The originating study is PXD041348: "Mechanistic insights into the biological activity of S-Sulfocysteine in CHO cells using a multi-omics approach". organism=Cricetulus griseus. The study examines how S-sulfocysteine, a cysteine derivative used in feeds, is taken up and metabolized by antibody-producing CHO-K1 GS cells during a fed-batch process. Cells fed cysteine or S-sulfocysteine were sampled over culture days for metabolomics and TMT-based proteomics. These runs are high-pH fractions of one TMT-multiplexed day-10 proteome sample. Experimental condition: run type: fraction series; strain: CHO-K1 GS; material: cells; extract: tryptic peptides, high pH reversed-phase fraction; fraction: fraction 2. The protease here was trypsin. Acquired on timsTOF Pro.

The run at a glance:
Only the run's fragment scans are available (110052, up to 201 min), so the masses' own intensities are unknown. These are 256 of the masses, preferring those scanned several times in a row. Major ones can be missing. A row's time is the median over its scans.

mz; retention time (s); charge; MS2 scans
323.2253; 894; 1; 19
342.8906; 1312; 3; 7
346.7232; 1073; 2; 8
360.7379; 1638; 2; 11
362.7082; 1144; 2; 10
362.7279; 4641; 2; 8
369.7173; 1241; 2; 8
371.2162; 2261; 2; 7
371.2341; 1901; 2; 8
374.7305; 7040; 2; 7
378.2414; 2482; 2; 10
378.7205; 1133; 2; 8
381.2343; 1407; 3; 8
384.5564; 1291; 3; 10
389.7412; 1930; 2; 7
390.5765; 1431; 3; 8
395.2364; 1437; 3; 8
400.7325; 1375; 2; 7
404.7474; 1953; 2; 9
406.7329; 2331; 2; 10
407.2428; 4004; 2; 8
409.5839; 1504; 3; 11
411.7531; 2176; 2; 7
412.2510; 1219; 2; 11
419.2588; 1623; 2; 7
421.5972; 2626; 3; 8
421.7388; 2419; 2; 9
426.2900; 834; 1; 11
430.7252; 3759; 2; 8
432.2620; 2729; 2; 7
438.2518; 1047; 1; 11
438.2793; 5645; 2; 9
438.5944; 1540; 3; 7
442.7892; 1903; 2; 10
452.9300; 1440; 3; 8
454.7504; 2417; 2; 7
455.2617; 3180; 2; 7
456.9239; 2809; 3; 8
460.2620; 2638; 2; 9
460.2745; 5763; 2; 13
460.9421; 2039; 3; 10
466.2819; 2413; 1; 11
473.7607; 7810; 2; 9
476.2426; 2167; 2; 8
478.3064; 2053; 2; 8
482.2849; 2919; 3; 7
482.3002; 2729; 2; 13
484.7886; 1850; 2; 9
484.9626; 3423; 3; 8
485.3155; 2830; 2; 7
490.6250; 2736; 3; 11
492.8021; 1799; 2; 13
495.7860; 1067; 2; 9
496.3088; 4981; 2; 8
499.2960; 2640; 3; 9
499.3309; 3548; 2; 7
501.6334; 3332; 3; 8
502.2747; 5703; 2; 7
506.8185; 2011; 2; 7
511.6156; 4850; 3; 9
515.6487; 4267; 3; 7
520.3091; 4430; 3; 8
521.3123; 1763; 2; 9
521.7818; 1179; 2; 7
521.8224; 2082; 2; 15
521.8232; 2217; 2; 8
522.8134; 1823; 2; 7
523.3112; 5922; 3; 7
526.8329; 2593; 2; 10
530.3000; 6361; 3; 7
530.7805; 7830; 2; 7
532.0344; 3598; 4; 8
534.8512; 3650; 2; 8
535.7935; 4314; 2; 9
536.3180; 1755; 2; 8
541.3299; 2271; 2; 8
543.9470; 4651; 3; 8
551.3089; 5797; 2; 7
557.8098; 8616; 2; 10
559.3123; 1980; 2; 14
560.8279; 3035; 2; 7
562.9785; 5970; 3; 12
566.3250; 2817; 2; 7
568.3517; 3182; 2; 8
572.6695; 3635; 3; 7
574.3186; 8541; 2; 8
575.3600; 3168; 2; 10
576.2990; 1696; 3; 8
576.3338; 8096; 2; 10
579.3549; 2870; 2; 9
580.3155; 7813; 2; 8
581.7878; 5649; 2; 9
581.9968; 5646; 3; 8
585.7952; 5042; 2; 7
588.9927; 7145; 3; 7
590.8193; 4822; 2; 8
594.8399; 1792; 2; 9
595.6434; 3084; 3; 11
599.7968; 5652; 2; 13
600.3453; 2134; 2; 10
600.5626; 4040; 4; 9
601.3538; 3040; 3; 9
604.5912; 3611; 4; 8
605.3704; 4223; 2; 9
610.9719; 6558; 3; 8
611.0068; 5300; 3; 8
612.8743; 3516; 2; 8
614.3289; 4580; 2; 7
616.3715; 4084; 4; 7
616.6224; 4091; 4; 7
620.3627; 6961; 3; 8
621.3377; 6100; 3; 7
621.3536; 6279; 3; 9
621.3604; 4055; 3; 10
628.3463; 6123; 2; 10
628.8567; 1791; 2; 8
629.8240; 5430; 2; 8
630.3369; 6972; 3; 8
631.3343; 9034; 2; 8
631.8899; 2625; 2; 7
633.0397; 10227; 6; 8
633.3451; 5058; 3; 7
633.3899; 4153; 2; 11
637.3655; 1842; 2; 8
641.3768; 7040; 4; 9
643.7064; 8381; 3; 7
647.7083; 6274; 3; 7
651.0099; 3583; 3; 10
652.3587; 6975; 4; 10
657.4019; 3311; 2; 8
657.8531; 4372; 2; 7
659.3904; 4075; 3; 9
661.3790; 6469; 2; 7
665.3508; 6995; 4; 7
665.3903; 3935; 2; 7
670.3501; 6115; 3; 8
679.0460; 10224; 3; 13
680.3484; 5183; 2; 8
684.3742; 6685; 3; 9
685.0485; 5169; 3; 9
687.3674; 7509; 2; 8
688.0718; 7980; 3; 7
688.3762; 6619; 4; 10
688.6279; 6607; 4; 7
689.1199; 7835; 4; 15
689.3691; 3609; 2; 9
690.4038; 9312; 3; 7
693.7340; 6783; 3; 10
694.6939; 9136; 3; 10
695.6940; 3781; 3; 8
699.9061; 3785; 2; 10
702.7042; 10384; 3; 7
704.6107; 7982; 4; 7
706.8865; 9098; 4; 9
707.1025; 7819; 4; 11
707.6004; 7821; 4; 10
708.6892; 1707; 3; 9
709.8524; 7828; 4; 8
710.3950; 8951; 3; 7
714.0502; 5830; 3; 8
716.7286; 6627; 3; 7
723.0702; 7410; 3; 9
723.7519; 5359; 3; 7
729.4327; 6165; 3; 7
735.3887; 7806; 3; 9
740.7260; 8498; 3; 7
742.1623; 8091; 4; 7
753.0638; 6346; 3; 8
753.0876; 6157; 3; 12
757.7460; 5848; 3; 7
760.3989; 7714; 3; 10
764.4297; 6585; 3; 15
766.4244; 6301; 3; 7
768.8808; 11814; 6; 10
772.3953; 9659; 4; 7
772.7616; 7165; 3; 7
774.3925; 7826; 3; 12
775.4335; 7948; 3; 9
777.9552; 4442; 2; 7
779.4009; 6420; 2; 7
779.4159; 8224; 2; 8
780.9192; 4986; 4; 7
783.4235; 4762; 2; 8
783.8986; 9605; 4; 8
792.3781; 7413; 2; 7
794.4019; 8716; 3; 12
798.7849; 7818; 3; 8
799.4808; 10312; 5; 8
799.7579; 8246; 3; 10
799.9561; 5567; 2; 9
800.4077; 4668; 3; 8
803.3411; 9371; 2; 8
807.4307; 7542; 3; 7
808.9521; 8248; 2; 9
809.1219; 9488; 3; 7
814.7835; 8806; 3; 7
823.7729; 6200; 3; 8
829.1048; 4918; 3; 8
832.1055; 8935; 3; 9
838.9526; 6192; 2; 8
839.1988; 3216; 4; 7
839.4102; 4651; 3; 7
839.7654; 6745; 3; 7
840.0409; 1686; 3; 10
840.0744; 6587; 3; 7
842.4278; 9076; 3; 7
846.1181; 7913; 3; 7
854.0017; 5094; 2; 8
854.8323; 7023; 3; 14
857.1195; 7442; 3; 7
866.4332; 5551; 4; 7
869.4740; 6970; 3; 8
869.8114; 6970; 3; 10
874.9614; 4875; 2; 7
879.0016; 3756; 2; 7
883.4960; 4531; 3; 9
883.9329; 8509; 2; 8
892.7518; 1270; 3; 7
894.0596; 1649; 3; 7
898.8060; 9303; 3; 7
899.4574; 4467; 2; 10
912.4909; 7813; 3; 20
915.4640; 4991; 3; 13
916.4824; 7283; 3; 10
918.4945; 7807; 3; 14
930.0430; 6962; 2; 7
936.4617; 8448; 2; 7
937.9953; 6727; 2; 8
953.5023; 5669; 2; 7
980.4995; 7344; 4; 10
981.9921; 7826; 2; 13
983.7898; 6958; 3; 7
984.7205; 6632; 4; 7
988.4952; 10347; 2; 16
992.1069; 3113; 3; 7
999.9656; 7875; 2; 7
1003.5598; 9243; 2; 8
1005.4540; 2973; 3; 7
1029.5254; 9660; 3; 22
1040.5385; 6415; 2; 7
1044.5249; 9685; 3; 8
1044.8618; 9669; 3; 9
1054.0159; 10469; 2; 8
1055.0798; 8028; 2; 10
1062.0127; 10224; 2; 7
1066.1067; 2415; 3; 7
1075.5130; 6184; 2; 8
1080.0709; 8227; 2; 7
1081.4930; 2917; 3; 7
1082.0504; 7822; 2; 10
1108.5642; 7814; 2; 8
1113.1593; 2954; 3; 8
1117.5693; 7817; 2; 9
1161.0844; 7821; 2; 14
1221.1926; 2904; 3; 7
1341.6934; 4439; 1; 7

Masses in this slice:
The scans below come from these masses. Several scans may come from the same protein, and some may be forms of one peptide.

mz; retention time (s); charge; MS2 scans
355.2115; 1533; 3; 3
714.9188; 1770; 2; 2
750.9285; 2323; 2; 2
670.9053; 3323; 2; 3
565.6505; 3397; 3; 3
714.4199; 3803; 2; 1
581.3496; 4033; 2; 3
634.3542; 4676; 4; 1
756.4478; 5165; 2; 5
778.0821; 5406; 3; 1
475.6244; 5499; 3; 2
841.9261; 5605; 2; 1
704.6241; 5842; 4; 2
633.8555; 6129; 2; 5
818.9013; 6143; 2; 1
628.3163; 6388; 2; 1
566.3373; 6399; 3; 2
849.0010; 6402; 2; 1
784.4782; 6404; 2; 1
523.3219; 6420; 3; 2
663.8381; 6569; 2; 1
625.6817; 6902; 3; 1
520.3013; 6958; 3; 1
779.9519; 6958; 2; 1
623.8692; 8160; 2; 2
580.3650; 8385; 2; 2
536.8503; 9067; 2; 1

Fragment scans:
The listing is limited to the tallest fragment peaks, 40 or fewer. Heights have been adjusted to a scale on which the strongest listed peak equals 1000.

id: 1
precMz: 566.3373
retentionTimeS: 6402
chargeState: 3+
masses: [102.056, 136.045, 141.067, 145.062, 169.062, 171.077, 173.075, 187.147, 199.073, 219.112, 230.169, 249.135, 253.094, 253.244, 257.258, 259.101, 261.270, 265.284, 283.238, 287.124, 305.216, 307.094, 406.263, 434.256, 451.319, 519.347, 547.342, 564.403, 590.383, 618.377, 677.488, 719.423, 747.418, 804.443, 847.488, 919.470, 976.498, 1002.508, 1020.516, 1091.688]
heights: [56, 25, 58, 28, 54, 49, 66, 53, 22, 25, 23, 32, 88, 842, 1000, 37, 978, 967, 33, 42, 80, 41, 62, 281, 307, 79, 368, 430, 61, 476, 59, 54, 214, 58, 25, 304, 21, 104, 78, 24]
ID: (tmtpro)-ELAEGDTILK(tmtpro), 99%
From: ATP synthase F(0) complex subunit e, mitochondrial (Atp5me, G3HED9)
Ions assigned: 102.056 = imm E, 305.216 = tag ion, 406.263 = a1+, 434.256 = b1+, 451.319 = y1+, 519.347 = a2+, 547.342 = b2+, 564.403 = y2+, 590.383 = a3+, 618.377 = b3+, 677.488 = y3+, 719.423 = a4+, 747.418 = b4+, 804.443 = b5+, 919.470 = b6+, 1002.508 = b7-H2O+, 1020.516 = b7+

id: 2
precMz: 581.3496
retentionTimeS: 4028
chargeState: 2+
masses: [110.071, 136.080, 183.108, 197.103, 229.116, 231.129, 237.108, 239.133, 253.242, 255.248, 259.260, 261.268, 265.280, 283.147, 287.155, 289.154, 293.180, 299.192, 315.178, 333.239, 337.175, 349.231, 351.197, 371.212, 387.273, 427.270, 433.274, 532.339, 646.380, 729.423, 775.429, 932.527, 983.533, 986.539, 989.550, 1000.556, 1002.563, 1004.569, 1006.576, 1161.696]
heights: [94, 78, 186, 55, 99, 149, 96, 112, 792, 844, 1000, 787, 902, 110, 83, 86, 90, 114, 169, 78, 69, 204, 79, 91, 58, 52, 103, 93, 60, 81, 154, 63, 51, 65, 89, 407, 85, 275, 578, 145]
ID: (tmtpro)-QVNELVR, 90%
From: Platelet-activating factor acetylhydrolase IB subunit alpha1 (Pafah1b3, A0A9J7GHW1)
Ions assigned: 387.273 = y3+, 433.274 = b1+, 532.339 = b2+, 646.380 = b3+, 729.423 = y6+, 775.429 = b4+, 1161.696 = p+

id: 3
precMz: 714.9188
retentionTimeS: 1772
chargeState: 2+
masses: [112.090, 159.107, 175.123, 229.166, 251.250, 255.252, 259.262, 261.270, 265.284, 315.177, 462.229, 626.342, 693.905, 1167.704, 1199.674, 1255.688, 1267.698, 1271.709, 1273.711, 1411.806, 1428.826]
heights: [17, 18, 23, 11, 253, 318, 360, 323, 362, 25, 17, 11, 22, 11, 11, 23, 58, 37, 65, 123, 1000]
ID: (tmtpro)-K(tmtpro)TEAESR, 90%
From: Acetyl-CoA acetyltransferase, cytosolic (LOC100760000, G3HGP4)
Ions assigned: 462.229 = y4+, 1167.704 = b5+, 1428.826 = p+

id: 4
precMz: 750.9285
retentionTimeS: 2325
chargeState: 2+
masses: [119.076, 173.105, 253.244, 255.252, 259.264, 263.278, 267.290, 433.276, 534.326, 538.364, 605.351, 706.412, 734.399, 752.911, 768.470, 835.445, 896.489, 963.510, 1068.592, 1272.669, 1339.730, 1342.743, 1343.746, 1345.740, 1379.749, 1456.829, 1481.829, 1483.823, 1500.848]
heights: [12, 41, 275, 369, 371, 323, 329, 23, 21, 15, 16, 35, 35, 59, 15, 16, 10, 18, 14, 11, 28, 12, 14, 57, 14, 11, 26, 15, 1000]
ID: (tmtpro)-QTAETQSK(tmtpro), 90%
From: Leucine-rich repeat flightless-interacting protein 1 isoform X16 (Lrrfip1, A0A9J7K4B1)
Ions assigned: 433.276 = b1+, 534.326 = b2+, 605.351 = b3+, 734.399 = b4+, 835.445 = b5+, 896.489 = y5+, 963.510 = b6+, 1068.592 = y7+, 1500.848 = p+

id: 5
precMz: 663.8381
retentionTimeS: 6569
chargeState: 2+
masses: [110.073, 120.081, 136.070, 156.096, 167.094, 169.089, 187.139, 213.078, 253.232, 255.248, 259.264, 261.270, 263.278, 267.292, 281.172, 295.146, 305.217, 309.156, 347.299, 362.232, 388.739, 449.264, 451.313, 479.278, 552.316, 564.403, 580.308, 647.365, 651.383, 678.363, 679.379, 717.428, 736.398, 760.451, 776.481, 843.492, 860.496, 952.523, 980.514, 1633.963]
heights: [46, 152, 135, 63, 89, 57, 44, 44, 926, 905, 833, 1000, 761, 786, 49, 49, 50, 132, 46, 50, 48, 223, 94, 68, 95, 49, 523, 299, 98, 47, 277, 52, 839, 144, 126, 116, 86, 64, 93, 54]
ID: (tmtpro)-GSMVGPFQEA, 99%
From: Peptidyl-prolyl cis-trans isomerase (Pin4, A0A061HZ94)
Ions assigned: 120.081 = imm F, 362.232 = b1+, 449.264 = b2+, 552.316 = a3+, 580.308 = b3+, 651.383 = a4+, 679.379 = b4+, 736.398 = b5+, 952.523 = a7+, 980.514 = b7+

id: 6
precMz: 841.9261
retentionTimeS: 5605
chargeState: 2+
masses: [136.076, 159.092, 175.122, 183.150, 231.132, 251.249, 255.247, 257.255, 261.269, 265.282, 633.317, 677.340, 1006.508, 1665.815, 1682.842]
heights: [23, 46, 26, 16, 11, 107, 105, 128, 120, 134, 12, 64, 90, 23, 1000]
ID: (tmtpro)-EQDPLYGSWQR, 90%
From: Major facilitator superfamily domain-containing protein 10 (Mfsd10, A0A9J7HAB7)
Ions assigned: 136.076 = imm Y, 159.092 = imm W, 175.122 = y1+, 633.317 = y5+, 677.340 = b3+, 1006.508 = y8+, 1682.842 = p+

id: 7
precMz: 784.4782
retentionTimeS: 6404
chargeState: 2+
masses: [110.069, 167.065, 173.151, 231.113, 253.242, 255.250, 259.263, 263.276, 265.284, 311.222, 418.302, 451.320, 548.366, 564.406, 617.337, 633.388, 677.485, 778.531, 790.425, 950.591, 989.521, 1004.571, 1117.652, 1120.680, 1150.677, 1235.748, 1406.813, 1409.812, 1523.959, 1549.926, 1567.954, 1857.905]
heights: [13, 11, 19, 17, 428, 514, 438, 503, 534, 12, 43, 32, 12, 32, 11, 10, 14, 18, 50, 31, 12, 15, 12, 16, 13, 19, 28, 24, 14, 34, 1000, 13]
Compared with scan 1, this peptide measures about 129.05 Da lighter. Recurring here: that scan's y1+, y2+ and y3+. Shifted by that mass: that scan's b2+ to 418.302 (b1+ here), b6+ to 790.425 (b5+ here).
ID: (tmtpro)-LAEGDTILK(tmtpro), 90%
From: ATP synthase F(0) complex subunit e, mitochondrial (Atp5me, G3HED9)
Ions assigned: 418.302 = b1+, 451.320 = y1+, 564.406 = y2+, 677.485 = y3+, 778.531 = y4+, 790.425 = b5+, 950.591 = y6+, 1004.571 = b7+, 1117.652 = b8+, 1150.677 = y8+, 1567.954 = p+

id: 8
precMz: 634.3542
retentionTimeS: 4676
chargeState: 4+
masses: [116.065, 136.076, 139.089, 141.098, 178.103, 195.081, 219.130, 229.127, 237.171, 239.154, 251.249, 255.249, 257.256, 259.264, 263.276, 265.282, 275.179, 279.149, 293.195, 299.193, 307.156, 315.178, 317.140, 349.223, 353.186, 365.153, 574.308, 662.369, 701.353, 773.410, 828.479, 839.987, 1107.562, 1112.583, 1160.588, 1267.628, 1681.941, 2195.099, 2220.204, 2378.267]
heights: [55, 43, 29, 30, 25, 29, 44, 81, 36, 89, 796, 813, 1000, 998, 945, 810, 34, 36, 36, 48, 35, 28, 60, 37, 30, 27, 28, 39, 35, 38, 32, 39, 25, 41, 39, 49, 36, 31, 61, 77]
ID: (tmtpro)-EVEERPDK(tmtpro)DFTEK(tmtpro), 60%
From: a variant or close relative of Leucine-rich repeat flightless-interacting protein 1 isoform X16 (Lrrfip1, A0A9J7K4B1), if the peptide is right
Ions assigned: 662.369 = b3+, 773.410 = b4-H2O+, 828.479 = y4+

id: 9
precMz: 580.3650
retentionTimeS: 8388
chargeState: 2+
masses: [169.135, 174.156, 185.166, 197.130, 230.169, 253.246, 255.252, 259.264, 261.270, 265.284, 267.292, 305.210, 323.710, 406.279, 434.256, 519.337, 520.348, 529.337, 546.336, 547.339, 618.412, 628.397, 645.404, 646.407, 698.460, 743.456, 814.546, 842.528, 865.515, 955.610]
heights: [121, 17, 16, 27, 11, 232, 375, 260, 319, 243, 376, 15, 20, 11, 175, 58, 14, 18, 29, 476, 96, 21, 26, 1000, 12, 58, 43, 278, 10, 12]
ID: (tmtpro)-EIVPVLVS, 98%
From: Acetyl-CoA acetyltransferase, cytosolic (LOC100760000, G3HGP4)
Ions assigned: 434.256 = b1+, 547.339 = b2+, 618.412 = a3+, 628.397 = b3-H2O+, 646.407 = b3+, 743.456 = b4+, 842.528 = b5+, 955.610 = b6+

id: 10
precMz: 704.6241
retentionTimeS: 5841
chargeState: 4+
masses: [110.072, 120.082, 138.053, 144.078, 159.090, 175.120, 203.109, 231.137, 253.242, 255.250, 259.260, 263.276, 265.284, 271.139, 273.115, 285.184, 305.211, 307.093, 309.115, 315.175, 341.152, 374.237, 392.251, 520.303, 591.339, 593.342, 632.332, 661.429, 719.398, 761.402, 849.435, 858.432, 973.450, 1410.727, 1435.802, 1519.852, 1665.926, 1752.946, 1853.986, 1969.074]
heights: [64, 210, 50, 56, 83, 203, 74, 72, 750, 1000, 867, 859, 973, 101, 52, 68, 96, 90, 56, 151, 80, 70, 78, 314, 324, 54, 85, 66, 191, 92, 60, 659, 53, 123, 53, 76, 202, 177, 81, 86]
ID: (tmtpro)-SQAQENTSFLK(tmtpro)DPEQIESR, 99%
From: Leucine-rich repeat flightless-interacting protein 1 isoform X16 (Lrrfip1, A0A9J7K4B1)
Ions assigned: 120.082 = imm F, 175.120 = y1+, 392.251 = b1+, 520.303 = b2+, 591.339 = b3+, 632.332 = y5+, 719.398 = b4+, 858.432 = y7+, 973.450 = y8+, 1410.727 = b10+, 1665.926 = y11+, 1752.946 = y12+, 1853.986 = y13+

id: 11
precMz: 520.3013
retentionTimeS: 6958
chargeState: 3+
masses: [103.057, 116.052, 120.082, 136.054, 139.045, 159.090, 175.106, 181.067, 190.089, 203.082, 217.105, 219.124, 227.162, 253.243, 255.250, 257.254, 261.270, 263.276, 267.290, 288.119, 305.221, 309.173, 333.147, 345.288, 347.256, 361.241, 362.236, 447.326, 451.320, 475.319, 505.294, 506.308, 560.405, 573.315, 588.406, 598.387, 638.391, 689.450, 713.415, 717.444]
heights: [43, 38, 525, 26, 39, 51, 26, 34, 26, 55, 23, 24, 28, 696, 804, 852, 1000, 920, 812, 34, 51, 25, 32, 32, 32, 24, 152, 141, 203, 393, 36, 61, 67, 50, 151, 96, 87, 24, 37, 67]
ID: (tmtpro)-GLLEEDFK(tmtpro), 99%
From: Serine hydroxymethyltransferase (A0A8C2MT29)
Ions assigned: 120.082 = imm F, 362.236 = b1+, 447.326 = a2+, 451.320 = y1+, 475.319 = b2+, 560.405 = a3+, 588.406 = b3+, 598.387 = y2+, 689.450 = a4+, 713.415 = y3+, 717.444 = b4+

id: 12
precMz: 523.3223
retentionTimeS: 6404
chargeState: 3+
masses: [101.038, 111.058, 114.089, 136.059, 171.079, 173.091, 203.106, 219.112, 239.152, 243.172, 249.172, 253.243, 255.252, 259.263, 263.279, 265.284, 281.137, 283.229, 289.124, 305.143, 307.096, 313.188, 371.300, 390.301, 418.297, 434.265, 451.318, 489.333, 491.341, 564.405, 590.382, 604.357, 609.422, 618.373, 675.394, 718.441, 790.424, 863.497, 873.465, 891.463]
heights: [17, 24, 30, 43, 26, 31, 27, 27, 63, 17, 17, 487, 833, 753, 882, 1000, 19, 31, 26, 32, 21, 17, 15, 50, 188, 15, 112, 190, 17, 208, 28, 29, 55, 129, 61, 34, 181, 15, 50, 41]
The same neutral mass as scan 7, in a different charge state and at about the same time. Recurring here: scan 7's b1+, b5+, y1+ and y2+.
ID: (tmtpro)-LAEGDTILK(tmtpro), 99%
From: ATP synthase F(0) complex subunit e, mitochondrial (Atp5me, G3HED9)
Ions assigned: 390.301 = a1+, 418.297 = b1+, 451.318 = y1+, 489.333 = b2+, 564.405 = y2+, 590.382 = a3+, 618.373 = b3+, 675.394 = b4+, 790.424 = b5+, 873.465 = b6-H2O+, 891.463 = b6+

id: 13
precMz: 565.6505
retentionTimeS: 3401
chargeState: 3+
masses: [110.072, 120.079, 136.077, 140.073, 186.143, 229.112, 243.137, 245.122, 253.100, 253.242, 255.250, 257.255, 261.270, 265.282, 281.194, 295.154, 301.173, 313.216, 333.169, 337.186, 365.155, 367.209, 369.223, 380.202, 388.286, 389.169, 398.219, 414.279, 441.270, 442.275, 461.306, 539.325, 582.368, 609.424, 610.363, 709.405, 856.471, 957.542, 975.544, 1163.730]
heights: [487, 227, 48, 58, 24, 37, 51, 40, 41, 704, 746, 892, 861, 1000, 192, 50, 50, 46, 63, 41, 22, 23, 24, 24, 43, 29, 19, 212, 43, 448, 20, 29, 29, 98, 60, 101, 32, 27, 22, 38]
ID: (tmtpro)-HPAQTFK(tmtpro)EE, 99%
From: Major facilitator superfamily domain-containing protein 10 (Mfsd10, A0A9J7HAB7)
Ions assigned: 110.072 = imm H, 120.079 = imm F, 414.279 = a1+, 442.275 = b1+, 539.325 = b2+, 582.368 = a3+, 610.363 = b3+, 709.405 = y3+, 856.471 = y4+

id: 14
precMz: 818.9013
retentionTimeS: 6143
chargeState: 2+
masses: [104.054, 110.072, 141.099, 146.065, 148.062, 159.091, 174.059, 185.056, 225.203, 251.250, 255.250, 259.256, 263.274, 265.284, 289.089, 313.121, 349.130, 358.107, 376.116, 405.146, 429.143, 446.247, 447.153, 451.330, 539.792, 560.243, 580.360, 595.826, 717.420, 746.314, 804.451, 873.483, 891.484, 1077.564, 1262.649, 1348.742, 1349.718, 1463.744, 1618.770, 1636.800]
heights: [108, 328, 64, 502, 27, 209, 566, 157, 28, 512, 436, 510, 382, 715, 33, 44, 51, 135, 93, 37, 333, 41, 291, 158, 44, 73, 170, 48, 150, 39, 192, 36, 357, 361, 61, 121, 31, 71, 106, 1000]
ID: (ac)-MDSALWSSHEK(tmtpro), 99%
From: Serine hydroxymethyltransferase (A0A8C2MT29)
Ions assigned: 104.054 = imm M, 110.072 = imm H, 146.065 = a1+, 159.091 = imm W, 174.059 = b1+, 289.089 = b2+, 358.107 = b3-H2O+, 376.116 = b3+, 429.143 = b4-H2O+, 446.247 = y5++, 447.153 = b4+, 560.243 = b5+, 580.360 = y2+, 595.826 = y7++, 717.420 = y3+, 746.314 = b6+, 804.451 = y4+, 873.483 = y5-H2O+, 891.484 = y5+, 1077.564 = y6+, 1463.744 = y10+, 1636.800 = p+

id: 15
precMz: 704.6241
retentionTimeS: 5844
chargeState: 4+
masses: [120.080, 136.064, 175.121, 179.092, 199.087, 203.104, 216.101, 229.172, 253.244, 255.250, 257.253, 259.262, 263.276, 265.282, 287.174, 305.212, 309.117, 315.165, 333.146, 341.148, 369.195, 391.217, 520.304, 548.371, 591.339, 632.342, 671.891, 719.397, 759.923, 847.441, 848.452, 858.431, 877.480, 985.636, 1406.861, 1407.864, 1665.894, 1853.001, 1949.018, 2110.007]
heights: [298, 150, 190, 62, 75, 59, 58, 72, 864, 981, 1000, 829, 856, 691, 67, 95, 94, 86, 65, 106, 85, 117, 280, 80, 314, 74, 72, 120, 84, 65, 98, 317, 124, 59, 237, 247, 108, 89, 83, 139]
The same precursor as scan 10 and at about the same time. Recurring here: scan 10's b2+, b3+, b4+, y1+, y5+, y7+ and y11+.
ID: (tmtpro)-SQAQENTSFLK(tmtpro)DPEQIESR, 99%
From: Leucine-rich repeat flightless-interacting protein 1 isoform X16 (Lrrfip1, A0A9J7K4B1)
Ions assigned: 120.080 = imm F, 175.121 = y1+, 305.212 = tag ion, 520.304 = b2+, 591.339 = b3+, 632.342 = y5+, 719.397 = b4+, 759.923 = y10++, 848.452 = b5+, 858.431 = y7+, 1665.894 = y11+

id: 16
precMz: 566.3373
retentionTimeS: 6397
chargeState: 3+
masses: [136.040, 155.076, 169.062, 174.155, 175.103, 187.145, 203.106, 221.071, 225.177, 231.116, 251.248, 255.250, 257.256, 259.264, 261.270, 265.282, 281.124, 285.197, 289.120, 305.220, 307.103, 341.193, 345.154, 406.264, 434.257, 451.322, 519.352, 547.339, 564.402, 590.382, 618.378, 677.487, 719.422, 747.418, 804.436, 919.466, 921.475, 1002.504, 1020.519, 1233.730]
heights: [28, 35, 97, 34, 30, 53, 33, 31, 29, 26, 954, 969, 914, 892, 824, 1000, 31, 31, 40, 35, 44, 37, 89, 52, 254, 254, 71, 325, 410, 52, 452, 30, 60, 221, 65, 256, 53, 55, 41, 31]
Same precursor as scan 1 and at about the same time. The peaks in common include scan 1's b3+, b4+, b5+, b6+, b7+, y1+, y2+ and y3+.
ID: (tmtpro)-ELAEGDTILK(tmtpro), 99%
From: ATP synthase F(0) complex subunit e, mitochondrial (Atp5me, G3HED9)
Ions assigned: 406.264 = a1+, 434.257 = b1+, 451.322 = y1+, 547.339 = b2+, 564.402 = y2+, 590.382 = a3+, 618.378 = b3+, 677.487 = y3+, 719.422 = a4+, 747.418 = b4+, 804.436 = b5+, 919.466 = b6+, 1002.504 = b7-H2O+, 1020.519 = b7+

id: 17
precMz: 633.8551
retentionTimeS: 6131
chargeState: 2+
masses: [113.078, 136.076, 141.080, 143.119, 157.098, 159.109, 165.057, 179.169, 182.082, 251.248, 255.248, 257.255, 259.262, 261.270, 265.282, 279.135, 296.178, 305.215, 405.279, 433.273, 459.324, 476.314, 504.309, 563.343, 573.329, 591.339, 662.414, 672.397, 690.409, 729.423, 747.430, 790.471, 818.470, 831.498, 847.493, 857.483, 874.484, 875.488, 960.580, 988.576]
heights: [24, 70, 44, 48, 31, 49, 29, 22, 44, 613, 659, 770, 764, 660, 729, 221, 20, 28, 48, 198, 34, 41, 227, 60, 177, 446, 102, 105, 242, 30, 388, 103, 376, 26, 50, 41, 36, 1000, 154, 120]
ID: (tmtpro)-QASVGAGIPY, 99%
From: Acetyl-CoA acetyltransferase, cytosolic (LOC100760000, G3HGP4)
Ions assigned: 136.076 = imm Y, 157.098 = internal VG, 182.082 = y1+, 279.135 = y2+, 305.215 = tag ion, 405.279 = a1+, 433.273 = b1+, 476.314 = a2+, 504.309 = b2+, 563.343 = a3+, 573.329 = b3-H2O+, 591.339 = b3+, 662.414 = a4+, 672.397 = b4-H2O+, 690.409 = b4+, 729.423 = b5-H2O+, 747.430 = b5+, 790.471 = a6+, 818.470 = b6+, 847.493 = a7+, 857.483 = b7-H2O+, 875.488 = b7+, 960.580 = a8+, 988.576 = b8+

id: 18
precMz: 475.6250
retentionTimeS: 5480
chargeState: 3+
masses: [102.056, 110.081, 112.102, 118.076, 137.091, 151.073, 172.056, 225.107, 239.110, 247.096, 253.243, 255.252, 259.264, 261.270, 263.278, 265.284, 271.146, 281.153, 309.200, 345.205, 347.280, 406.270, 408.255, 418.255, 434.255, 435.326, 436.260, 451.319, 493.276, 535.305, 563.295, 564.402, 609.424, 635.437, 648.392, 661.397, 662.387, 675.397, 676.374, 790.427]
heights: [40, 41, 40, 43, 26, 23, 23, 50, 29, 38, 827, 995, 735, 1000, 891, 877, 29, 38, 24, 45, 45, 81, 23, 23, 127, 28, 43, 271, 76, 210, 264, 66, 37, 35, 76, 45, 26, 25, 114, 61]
ID: (tmtpro)-EELNALK(tmtpro), 99%
From: Leucine-rich repeat flightless-interacting protein 1 isoform X16 (Lrrfip1, A0A9J7K4B1)
Ions assigned: 102.056 = imm E, 434.255 = b1+, 451.319 = y1+, 535.305 = a2+, 563.295 = b2+, 564.402 = y2+, 635.437 = y3+, 648.392 = a3+, 676.374 = b3+, 790.427 = b4+

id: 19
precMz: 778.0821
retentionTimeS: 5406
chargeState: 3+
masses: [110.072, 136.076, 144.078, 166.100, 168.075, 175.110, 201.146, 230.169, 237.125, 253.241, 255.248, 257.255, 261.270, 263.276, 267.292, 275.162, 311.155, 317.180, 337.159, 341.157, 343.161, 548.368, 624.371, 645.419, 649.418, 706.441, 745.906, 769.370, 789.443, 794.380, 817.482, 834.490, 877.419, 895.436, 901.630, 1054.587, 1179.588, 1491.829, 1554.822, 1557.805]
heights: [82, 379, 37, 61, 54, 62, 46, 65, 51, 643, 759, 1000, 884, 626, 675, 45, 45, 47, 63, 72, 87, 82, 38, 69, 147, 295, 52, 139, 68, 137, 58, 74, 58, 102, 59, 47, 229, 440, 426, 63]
ID: (tmtpro)-GETSDTLNGVGYQGPTK(tmtpro), 90%
From: Leucine-rich repeat flightless-interacting protein 1 isoform X16 (Lrrfip1, A0A9J7K4B1)
Ions assigned: 136.076 = imm Y, 649.418 = y3+, 706.441 = y4+, 794.380 = b5+, 817.482 = y5-NH3+, 834.490 = y5+, 877.419 = b6-H2O+, 895.436 = b6+, 1054.587 = y7+, 1179.588 = b9+

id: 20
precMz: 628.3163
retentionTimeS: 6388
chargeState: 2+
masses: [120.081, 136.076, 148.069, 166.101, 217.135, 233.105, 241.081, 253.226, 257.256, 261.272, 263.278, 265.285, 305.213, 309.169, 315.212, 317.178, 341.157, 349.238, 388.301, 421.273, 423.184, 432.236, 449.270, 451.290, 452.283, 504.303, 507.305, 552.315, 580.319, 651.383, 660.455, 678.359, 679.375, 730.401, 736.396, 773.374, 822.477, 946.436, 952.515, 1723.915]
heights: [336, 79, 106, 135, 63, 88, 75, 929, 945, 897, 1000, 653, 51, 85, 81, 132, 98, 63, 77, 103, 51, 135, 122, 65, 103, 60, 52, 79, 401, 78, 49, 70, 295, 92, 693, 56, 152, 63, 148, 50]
Relative to scan 5, this peptide measures about 71.04 Da lighter. The peaks in common include that scan's b2+, b3+, b4+ and b5+.
ID: (tmtpro)-GSMVGPFQE, 95%
From: Peptidyl-prolyl cis-trans isomerase (Pin4, A0A061HZ94)
Ions assigned: 120.081 = imm F, 305.213 = tag ion, 421.273 = a2+, 423.184 = y3+, 449.270 = b2+, 552.315 = a3+, 580.319 = b3+, 651.383 = a4+, 679.375 = b4+, 736.396 = b5+

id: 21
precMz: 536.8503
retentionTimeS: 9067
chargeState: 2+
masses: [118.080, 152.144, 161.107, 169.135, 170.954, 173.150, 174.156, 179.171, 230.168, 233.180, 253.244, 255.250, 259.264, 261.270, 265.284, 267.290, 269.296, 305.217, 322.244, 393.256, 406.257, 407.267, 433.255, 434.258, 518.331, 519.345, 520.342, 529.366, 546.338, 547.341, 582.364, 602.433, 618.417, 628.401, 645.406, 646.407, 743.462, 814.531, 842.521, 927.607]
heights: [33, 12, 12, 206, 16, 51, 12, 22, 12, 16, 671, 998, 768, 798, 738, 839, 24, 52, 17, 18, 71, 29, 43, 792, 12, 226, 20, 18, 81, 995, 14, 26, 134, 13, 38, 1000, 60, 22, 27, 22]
Against scan 9, the neutral mass is about 87.03 Da lighter. The peaks in common include scan 9's b1+, b2+, b3+, b4+ and b5+.
ID: (tmtpro)-EIVPVLV, 90%
From: Acetyl-CoA acetyltransferase, cytosolic (LOC100760000, G3HGP4)
Ions assigned: 305.217 = tag ion, 406.257 = a1+, 434.258 = b1+, 519.345 = a2+, 547.341 = b2+, 618.417 = a3+, 628.401 = b3-H2O+, 646.407 = b3+, 743.462 = b4+, 814.531 = a5+, 842.521 = b5+

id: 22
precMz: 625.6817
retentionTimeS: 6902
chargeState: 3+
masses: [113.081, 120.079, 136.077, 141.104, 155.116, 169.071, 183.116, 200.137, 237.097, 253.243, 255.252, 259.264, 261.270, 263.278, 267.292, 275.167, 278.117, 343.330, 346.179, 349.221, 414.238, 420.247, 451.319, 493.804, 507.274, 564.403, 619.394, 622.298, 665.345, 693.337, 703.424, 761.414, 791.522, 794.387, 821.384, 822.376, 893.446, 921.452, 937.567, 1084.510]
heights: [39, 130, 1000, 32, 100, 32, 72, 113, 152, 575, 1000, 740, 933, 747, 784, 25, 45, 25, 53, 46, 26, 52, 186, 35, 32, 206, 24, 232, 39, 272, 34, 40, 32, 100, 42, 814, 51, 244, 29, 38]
ID: (tmtpro)-DSDAEVYNIIK(tmtpro), 99%
From: Serine hydroxymethyltransferase (A0A8C2MT29)
Ions assigned: 136.077 = imm Y, 420.247 = b1+, 451.319 = y1+, 507.274 = b2+, 564.403 = y2+, 622.298 = b3+, 665.345 = a4+, 693.337 = b4+, 791.522 = y4+, 794.387 = a5+, 822.376 = b5+, 893.446 = a6+, 921.452 = b6+, 937.567 = y5-NH3+, 1084.510 = b7+

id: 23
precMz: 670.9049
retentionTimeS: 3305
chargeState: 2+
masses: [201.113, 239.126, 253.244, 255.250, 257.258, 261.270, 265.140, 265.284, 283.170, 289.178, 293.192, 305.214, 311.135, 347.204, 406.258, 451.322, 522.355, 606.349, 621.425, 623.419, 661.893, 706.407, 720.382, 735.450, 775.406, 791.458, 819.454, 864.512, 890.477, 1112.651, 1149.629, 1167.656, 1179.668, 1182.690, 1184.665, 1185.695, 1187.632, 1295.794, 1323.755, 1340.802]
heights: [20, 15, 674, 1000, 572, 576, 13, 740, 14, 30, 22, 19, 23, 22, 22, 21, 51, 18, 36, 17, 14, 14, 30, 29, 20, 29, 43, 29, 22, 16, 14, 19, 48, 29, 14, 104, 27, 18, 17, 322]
ID: (tmtpro)-TAENVAK(tmtpro), 80%
From: Acetyl-CoA acetyltransferase, cytosolic (LOC100760000, G3HGP4), if the peptide is right
Ions assigned: 305.214 = tag ion, 406.258 = b1+, 451.322 = y1+, 522.355 = y2+, 606.349 = b3+, 621.425 = y3+, 661.893 = p-H2O++, 720.382 = b4+, 791.458 = a5+, 819.454 = b5+, 864.512 = y5+, 890.477 = b6+, 1340.802 = p+

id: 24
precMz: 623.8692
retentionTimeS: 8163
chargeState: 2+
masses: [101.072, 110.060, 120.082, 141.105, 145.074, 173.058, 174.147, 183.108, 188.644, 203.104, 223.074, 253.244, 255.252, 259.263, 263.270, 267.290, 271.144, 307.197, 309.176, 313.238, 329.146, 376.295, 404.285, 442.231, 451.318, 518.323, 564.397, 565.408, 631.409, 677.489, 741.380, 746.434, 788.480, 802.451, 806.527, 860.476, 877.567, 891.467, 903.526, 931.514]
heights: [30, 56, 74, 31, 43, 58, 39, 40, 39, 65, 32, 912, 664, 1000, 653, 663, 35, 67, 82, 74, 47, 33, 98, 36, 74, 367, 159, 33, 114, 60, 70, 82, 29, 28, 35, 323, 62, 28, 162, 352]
ID: (tmtpro)-VNIDGGAIAL, 99%
From: Acetyl-CoA acetyltransferase, cytosolic (LOC100760000, G3HGP4)
Ions assigned: 404.285 = b1+, 518.323 = b2+, 631.409 = b3+, 746.434 = b4+, 860.476 = b6+, 931.514 = b7+

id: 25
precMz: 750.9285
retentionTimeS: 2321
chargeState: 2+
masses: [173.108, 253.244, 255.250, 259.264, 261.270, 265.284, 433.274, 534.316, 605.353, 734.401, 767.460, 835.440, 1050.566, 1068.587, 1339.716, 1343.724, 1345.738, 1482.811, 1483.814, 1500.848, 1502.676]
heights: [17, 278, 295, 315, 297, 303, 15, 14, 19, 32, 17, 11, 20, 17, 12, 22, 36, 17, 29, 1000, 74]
Same precursor as scan 4 and at about the same time. The peaks in common include that scan's b1+, b2+, b3+, b4+, b5+ and y7+.
ID: (tmtpro)-QTAETQSK(tmtpro), 90%
From: Leucine-rich repeat flightless-interacting protein 1 isoform X16 (Lrrfip1, A0A9J7K4B1)
Ions assigned: 433.274 = b1+, 534.316 = b2+, 605.353 = b3+, 734.401 = b4+, 767.460 = y4+, 835.440 = b5+, 1050.566 = y7-H2O+, 1068.587 = y7+, 1500.848 = p+

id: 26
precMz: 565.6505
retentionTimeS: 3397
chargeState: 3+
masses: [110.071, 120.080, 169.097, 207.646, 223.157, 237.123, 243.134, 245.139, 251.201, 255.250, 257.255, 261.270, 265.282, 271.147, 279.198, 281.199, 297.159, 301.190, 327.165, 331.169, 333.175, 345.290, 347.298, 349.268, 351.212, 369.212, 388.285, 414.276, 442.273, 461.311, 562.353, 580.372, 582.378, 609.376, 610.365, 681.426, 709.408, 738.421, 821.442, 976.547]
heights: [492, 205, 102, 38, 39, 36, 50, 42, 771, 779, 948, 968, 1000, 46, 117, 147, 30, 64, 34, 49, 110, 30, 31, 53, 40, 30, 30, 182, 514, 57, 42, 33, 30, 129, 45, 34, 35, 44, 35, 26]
Same precursor as scan 13 and at about the same time. Recurring here: scan 13's b1+, b3+ and y3+.
ID: (tmtpro)-HPAQTFK(tmtpro)EE, 95%
From: Major facilitator superfamily domain-containing protein 10 (Mfsd10, A0A9J7HAB7)
Ions assigned: 110.071 = imm H, 120.080 = imm F, 414.276 = a1+, 442.273 = b1+, 582.378 = a3+, 610.365 = b3+, 681.426 = internal TFK(tmtpro), 709.408 = y3+, 738.421 = b4+

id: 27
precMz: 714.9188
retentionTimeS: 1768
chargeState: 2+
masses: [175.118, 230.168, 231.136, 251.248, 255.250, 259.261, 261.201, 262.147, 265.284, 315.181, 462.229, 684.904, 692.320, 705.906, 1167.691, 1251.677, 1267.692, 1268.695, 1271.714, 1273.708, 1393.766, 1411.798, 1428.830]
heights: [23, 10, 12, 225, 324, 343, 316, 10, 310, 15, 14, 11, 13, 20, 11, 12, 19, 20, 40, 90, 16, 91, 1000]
ID: (tmtpro)-K(tmtpro)TEAESR, 90%
From: Acetyl-CoA acetyltransferase, cytosolic (LOC100760000, G3HGP4)
Ions assigned: 175.118 = y1+, 262.147 = y2+, 462.229 = y4+, 692.320 = y6+, 705.906 = p-H2O++, 1167.691 = b5+, 1428.830 = p+

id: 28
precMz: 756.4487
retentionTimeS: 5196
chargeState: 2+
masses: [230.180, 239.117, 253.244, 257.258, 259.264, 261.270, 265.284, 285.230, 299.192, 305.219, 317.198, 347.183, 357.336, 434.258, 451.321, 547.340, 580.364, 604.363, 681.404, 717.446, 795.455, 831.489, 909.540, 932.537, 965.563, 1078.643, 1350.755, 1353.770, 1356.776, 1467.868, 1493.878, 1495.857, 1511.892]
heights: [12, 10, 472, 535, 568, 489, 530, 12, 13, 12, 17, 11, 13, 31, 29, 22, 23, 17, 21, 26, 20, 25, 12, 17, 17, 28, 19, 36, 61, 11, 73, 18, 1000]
ID: (tmtpro)-ELGLNTEK(tmtpro), 90%
From: Acetyl-CoA acetyltransferase, cytosolic (LOC100760000, G3HGP4)
Ions assigned: 434.258 = b1+, 451.321 = y1+, 547.340 = b2+, 580.364 = y2+, 604.363 = b3+, 681.404 = y3+, 717.446 = b4+, 795.455 = y4+, 831.489 = b5+, 932.537 = b6+, 965.563 = y6+, 1078.643 = y7+, 1511.892 = p+

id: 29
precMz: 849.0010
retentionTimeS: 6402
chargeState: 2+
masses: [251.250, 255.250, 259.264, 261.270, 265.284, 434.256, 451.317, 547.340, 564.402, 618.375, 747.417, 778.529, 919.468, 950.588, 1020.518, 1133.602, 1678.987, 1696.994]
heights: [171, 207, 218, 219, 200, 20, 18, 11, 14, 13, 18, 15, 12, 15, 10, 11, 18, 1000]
The same neutral mass as scan 1, at another charge and at about the same time. Shared peaks include scan 1's b1+, b2+, b3+, b4+, b6+, b7+, y1+ and y2+.
ID: (tmtpro)-ELAEGDTILK(tmtpro), 90%
From: ATP synthase F(0) complex subunit e, mitochondrial (Atp5me, G3HED9)
Ions assigned: 434.256 = b1+, 451.317 = y1+, 547.340 = b2+, 564.402 = y2+, 618.375 = b3+, 747.417 = b4+, 778.529 = y4+, 919.468 = b6+, 950.588 = y6+, 1020.518 = b7+, 1133.602 = b8+, 1696.994 = p+

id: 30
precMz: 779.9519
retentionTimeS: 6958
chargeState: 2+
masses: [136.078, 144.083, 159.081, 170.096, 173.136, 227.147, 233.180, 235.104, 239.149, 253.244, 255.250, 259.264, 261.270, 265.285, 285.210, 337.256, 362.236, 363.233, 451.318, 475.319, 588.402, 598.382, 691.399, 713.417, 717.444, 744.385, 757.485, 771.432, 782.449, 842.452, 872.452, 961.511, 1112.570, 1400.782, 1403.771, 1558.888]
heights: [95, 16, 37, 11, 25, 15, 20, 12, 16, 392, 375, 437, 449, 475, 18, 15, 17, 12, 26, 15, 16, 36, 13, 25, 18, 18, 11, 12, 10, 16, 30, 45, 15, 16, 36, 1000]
Same neutral mass as scan 11, at another charge and at about the same time. The peaks in common include that scan's b1+, b2+, b3+, b4+, y1+, y2+ and y3+.
ID: (tmtpro)-GLLEEDFK(tmtpro), 90%
From: Serine hydroxymethyltransferase (A0A8C2MT29)
Ions assigned: 362.236 = b1+, 451.318 = y1+, 475.319 = b2+, 588.402 = b3+, 598.382 = y2+, 713.417 = y3+, 717.444 = b4+, 771.432 = p-NH3++, 842.452 = y4+, 961.511 = b6+, 1558.888 = p+

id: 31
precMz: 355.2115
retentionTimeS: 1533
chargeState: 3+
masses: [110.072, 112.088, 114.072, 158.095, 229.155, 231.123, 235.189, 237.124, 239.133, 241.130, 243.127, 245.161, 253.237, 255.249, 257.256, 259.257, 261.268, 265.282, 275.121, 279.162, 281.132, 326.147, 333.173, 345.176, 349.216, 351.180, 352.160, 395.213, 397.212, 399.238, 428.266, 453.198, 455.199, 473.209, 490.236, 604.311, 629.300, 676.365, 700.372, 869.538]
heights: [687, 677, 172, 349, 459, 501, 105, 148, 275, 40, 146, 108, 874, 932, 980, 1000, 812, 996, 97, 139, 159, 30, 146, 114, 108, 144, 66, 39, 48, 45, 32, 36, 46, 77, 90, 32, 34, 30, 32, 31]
ID: no reliable match

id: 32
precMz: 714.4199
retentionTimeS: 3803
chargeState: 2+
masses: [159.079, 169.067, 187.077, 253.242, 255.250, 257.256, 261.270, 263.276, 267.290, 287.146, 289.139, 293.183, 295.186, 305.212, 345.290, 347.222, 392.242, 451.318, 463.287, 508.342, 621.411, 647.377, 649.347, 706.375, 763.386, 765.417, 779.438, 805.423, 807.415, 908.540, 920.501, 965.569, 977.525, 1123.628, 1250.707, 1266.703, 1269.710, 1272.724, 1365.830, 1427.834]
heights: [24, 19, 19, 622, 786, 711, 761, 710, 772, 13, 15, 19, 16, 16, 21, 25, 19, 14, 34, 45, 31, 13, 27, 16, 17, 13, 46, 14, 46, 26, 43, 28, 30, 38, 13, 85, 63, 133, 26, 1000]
ID: (tmtpro)-SAGEGTLGK(tmtpro), 90%
From: Leucine-rich repeat flightless-interacting protein 1 isoform X16 (Lrrfip1, A0A9J7K4B1)
Ions assigned: 305.212 = tag ion, 392.242 = b1+, 451.318 = y1+, 463.287 = b2+, 508.342 = y2+, 649.347 = b4+, 706.375 = b5+, 807.415 = b6+, 908.540 = y6+, 920.501 = b7+, 965.569 = y7+, 977.525 = b8+, 1427.834 = p+

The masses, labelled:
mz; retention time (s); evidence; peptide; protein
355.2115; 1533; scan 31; unlabelled; -
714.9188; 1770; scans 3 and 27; (tmtpro)-K(tmtpro)TEAESR; Acetyl-CoA acetyltransferase, cytosolic (G3HGP4)
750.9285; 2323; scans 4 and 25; (tmtpro)-QTAETQSK(tmtpro); Lrrfip1
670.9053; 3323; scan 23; (tmtpro)-TAENVAK(tmtpro) (uncertain); Acetyl-CoA acetyltransferase, cytosolic (G3HGP4), if the peptide is right
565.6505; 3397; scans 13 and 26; (tmtpro)-HPAQTFK(tmtpro)EE; Mfsd10
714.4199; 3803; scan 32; (tmtpro)-SAGEGTLGK(tmtpro); Lrrfip1
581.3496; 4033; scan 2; (tmtpro)-QVNELVR; Pafah1b3
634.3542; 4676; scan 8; (tmtpro)-EVEERPDK(tmtpro)DFTEK(tmtpro) (uncertain); a variant or close relative of Lrrfip1, if the peptide is right
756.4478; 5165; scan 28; (tmtpro)-ELGLNTEK(tmtpro); Acetyl-CoA acetyltransferase, cytosolic (G3HGP4)
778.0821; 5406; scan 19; (tmtpro)-GETSDTLNGVGYQGPTK(tmtpro); Lrrfip1
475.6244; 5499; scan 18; (tmtpro)-EELNALK(tmtpro); Lrrfip1
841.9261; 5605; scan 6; (tmtpro)-EQDPLYGSWQR; Mfsd10
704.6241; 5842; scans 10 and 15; (tmtpro)-SQAQENTSFLK(tmtpro)DPEQIESR; Lrrfip1
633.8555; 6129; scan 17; (tmtpro)-QASVGAGIPY; Acetyl-CoA acetyltransferase, cytosolic (G3HGP4)
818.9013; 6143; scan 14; (ac)-MDSALWSSHEK(tmtpro); Serine hydroxymethyltransferase (A0A8C2MT29)
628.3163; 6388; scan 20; (tmtpro)-GSMVGPFQE; Pin4
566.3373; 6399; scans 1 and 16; (tmtpro)-ELAEGDTILK(tmtpro); Atp5me
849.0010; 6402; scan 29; (tmtpro)-ELAEGDTILK(tmtpro); Atp5me
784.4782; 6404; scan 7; (tmtpro)-LAEGDTILK(tmtpro); Atp5me
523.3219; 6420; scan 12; (tmtpro)-LAEGDTILK(tmtpro); Atp5me
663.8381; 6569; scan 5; (tmtpro)-GSMVGPFQEA; Pin4
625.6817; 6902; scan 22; (tmtpro)-DSDAEVYNIIK(tmtpro); Serine hydroxymethyltransferase (A0A8C2MT29)
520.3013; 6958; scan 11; (tmtpro)-GLLEEDFK(tmtpro); Serine hydroxymethyltransferase (A0A8C2MT29)
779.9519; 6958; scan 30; (tmtpro)-GLLEEDFK(tmtpro); Serine hydroxymethyltransferase (A0A8C2MT29)
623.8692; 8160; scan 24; (tmtpro)-VNIDGGAIAL; Acetyl-CoA acetyltransferase, cytosolic (G3HGP4)
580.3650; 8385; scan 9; (tmtpro)-EIVPVLVS; Acetyl-CoA acetyltransferase, cytosolic (G3HGP4)
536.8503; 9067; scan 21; (tmtpro)-EIVPVLV; Acetyl-CoA acetyltransferase, cytosolic (G3HGP4)

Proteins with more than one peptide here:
- Scans 1, 7, 12, 16 and 29: 2 peptides of ATP synthase F(0) complex subunit e, mitochondrial (Atp5me, G3HED9). These scans cover residues 60-69 of its 69 residues.
- Scans 3, 9, 17, 21, 24, 27 and 28: 6 peptides of Acetyl-CoA acetyltransferase, cytosolic (LOC100760000, G3HGP4). These scans cover residues 72-81, 201-208, 266-272 and 334-351 of its 397 residues. Scan 23 may belong here too.
- Scans 4, 10, 15, 18, 19, 25 and 32: 5 peptides of Leucine-rich repeat flightless-interacting protein 1 isoform X16 (Lrrfip1, A0A9J7K4B1). These scans cover residues 292-308, 312-327, 403-421 and 669-676 of its 844 residues. Scan 8 may belong here too.
- Scans 5 and 20: 2 peptides of Peptidyl-prolyl cis-trans isomerase (Pin4, A0A061HZ94). These scans cover residues 88-97 of its 131 residues.
- Scans 6, 13 and 26: 2 peptides of Major facilitator superfamily domain-containing protein 10 (Mfsd10, A0A9J7HAB7). These scans cover residues 57-67 and 468-476 of its 476 residues.
- Scans 11, 14, 22 and 30: 3 peptides of Serine hydroxymethyltransferase (A0A8C2MT29). These scans cover residues 5-15, 23-33 and 407-414 of its 479 residues.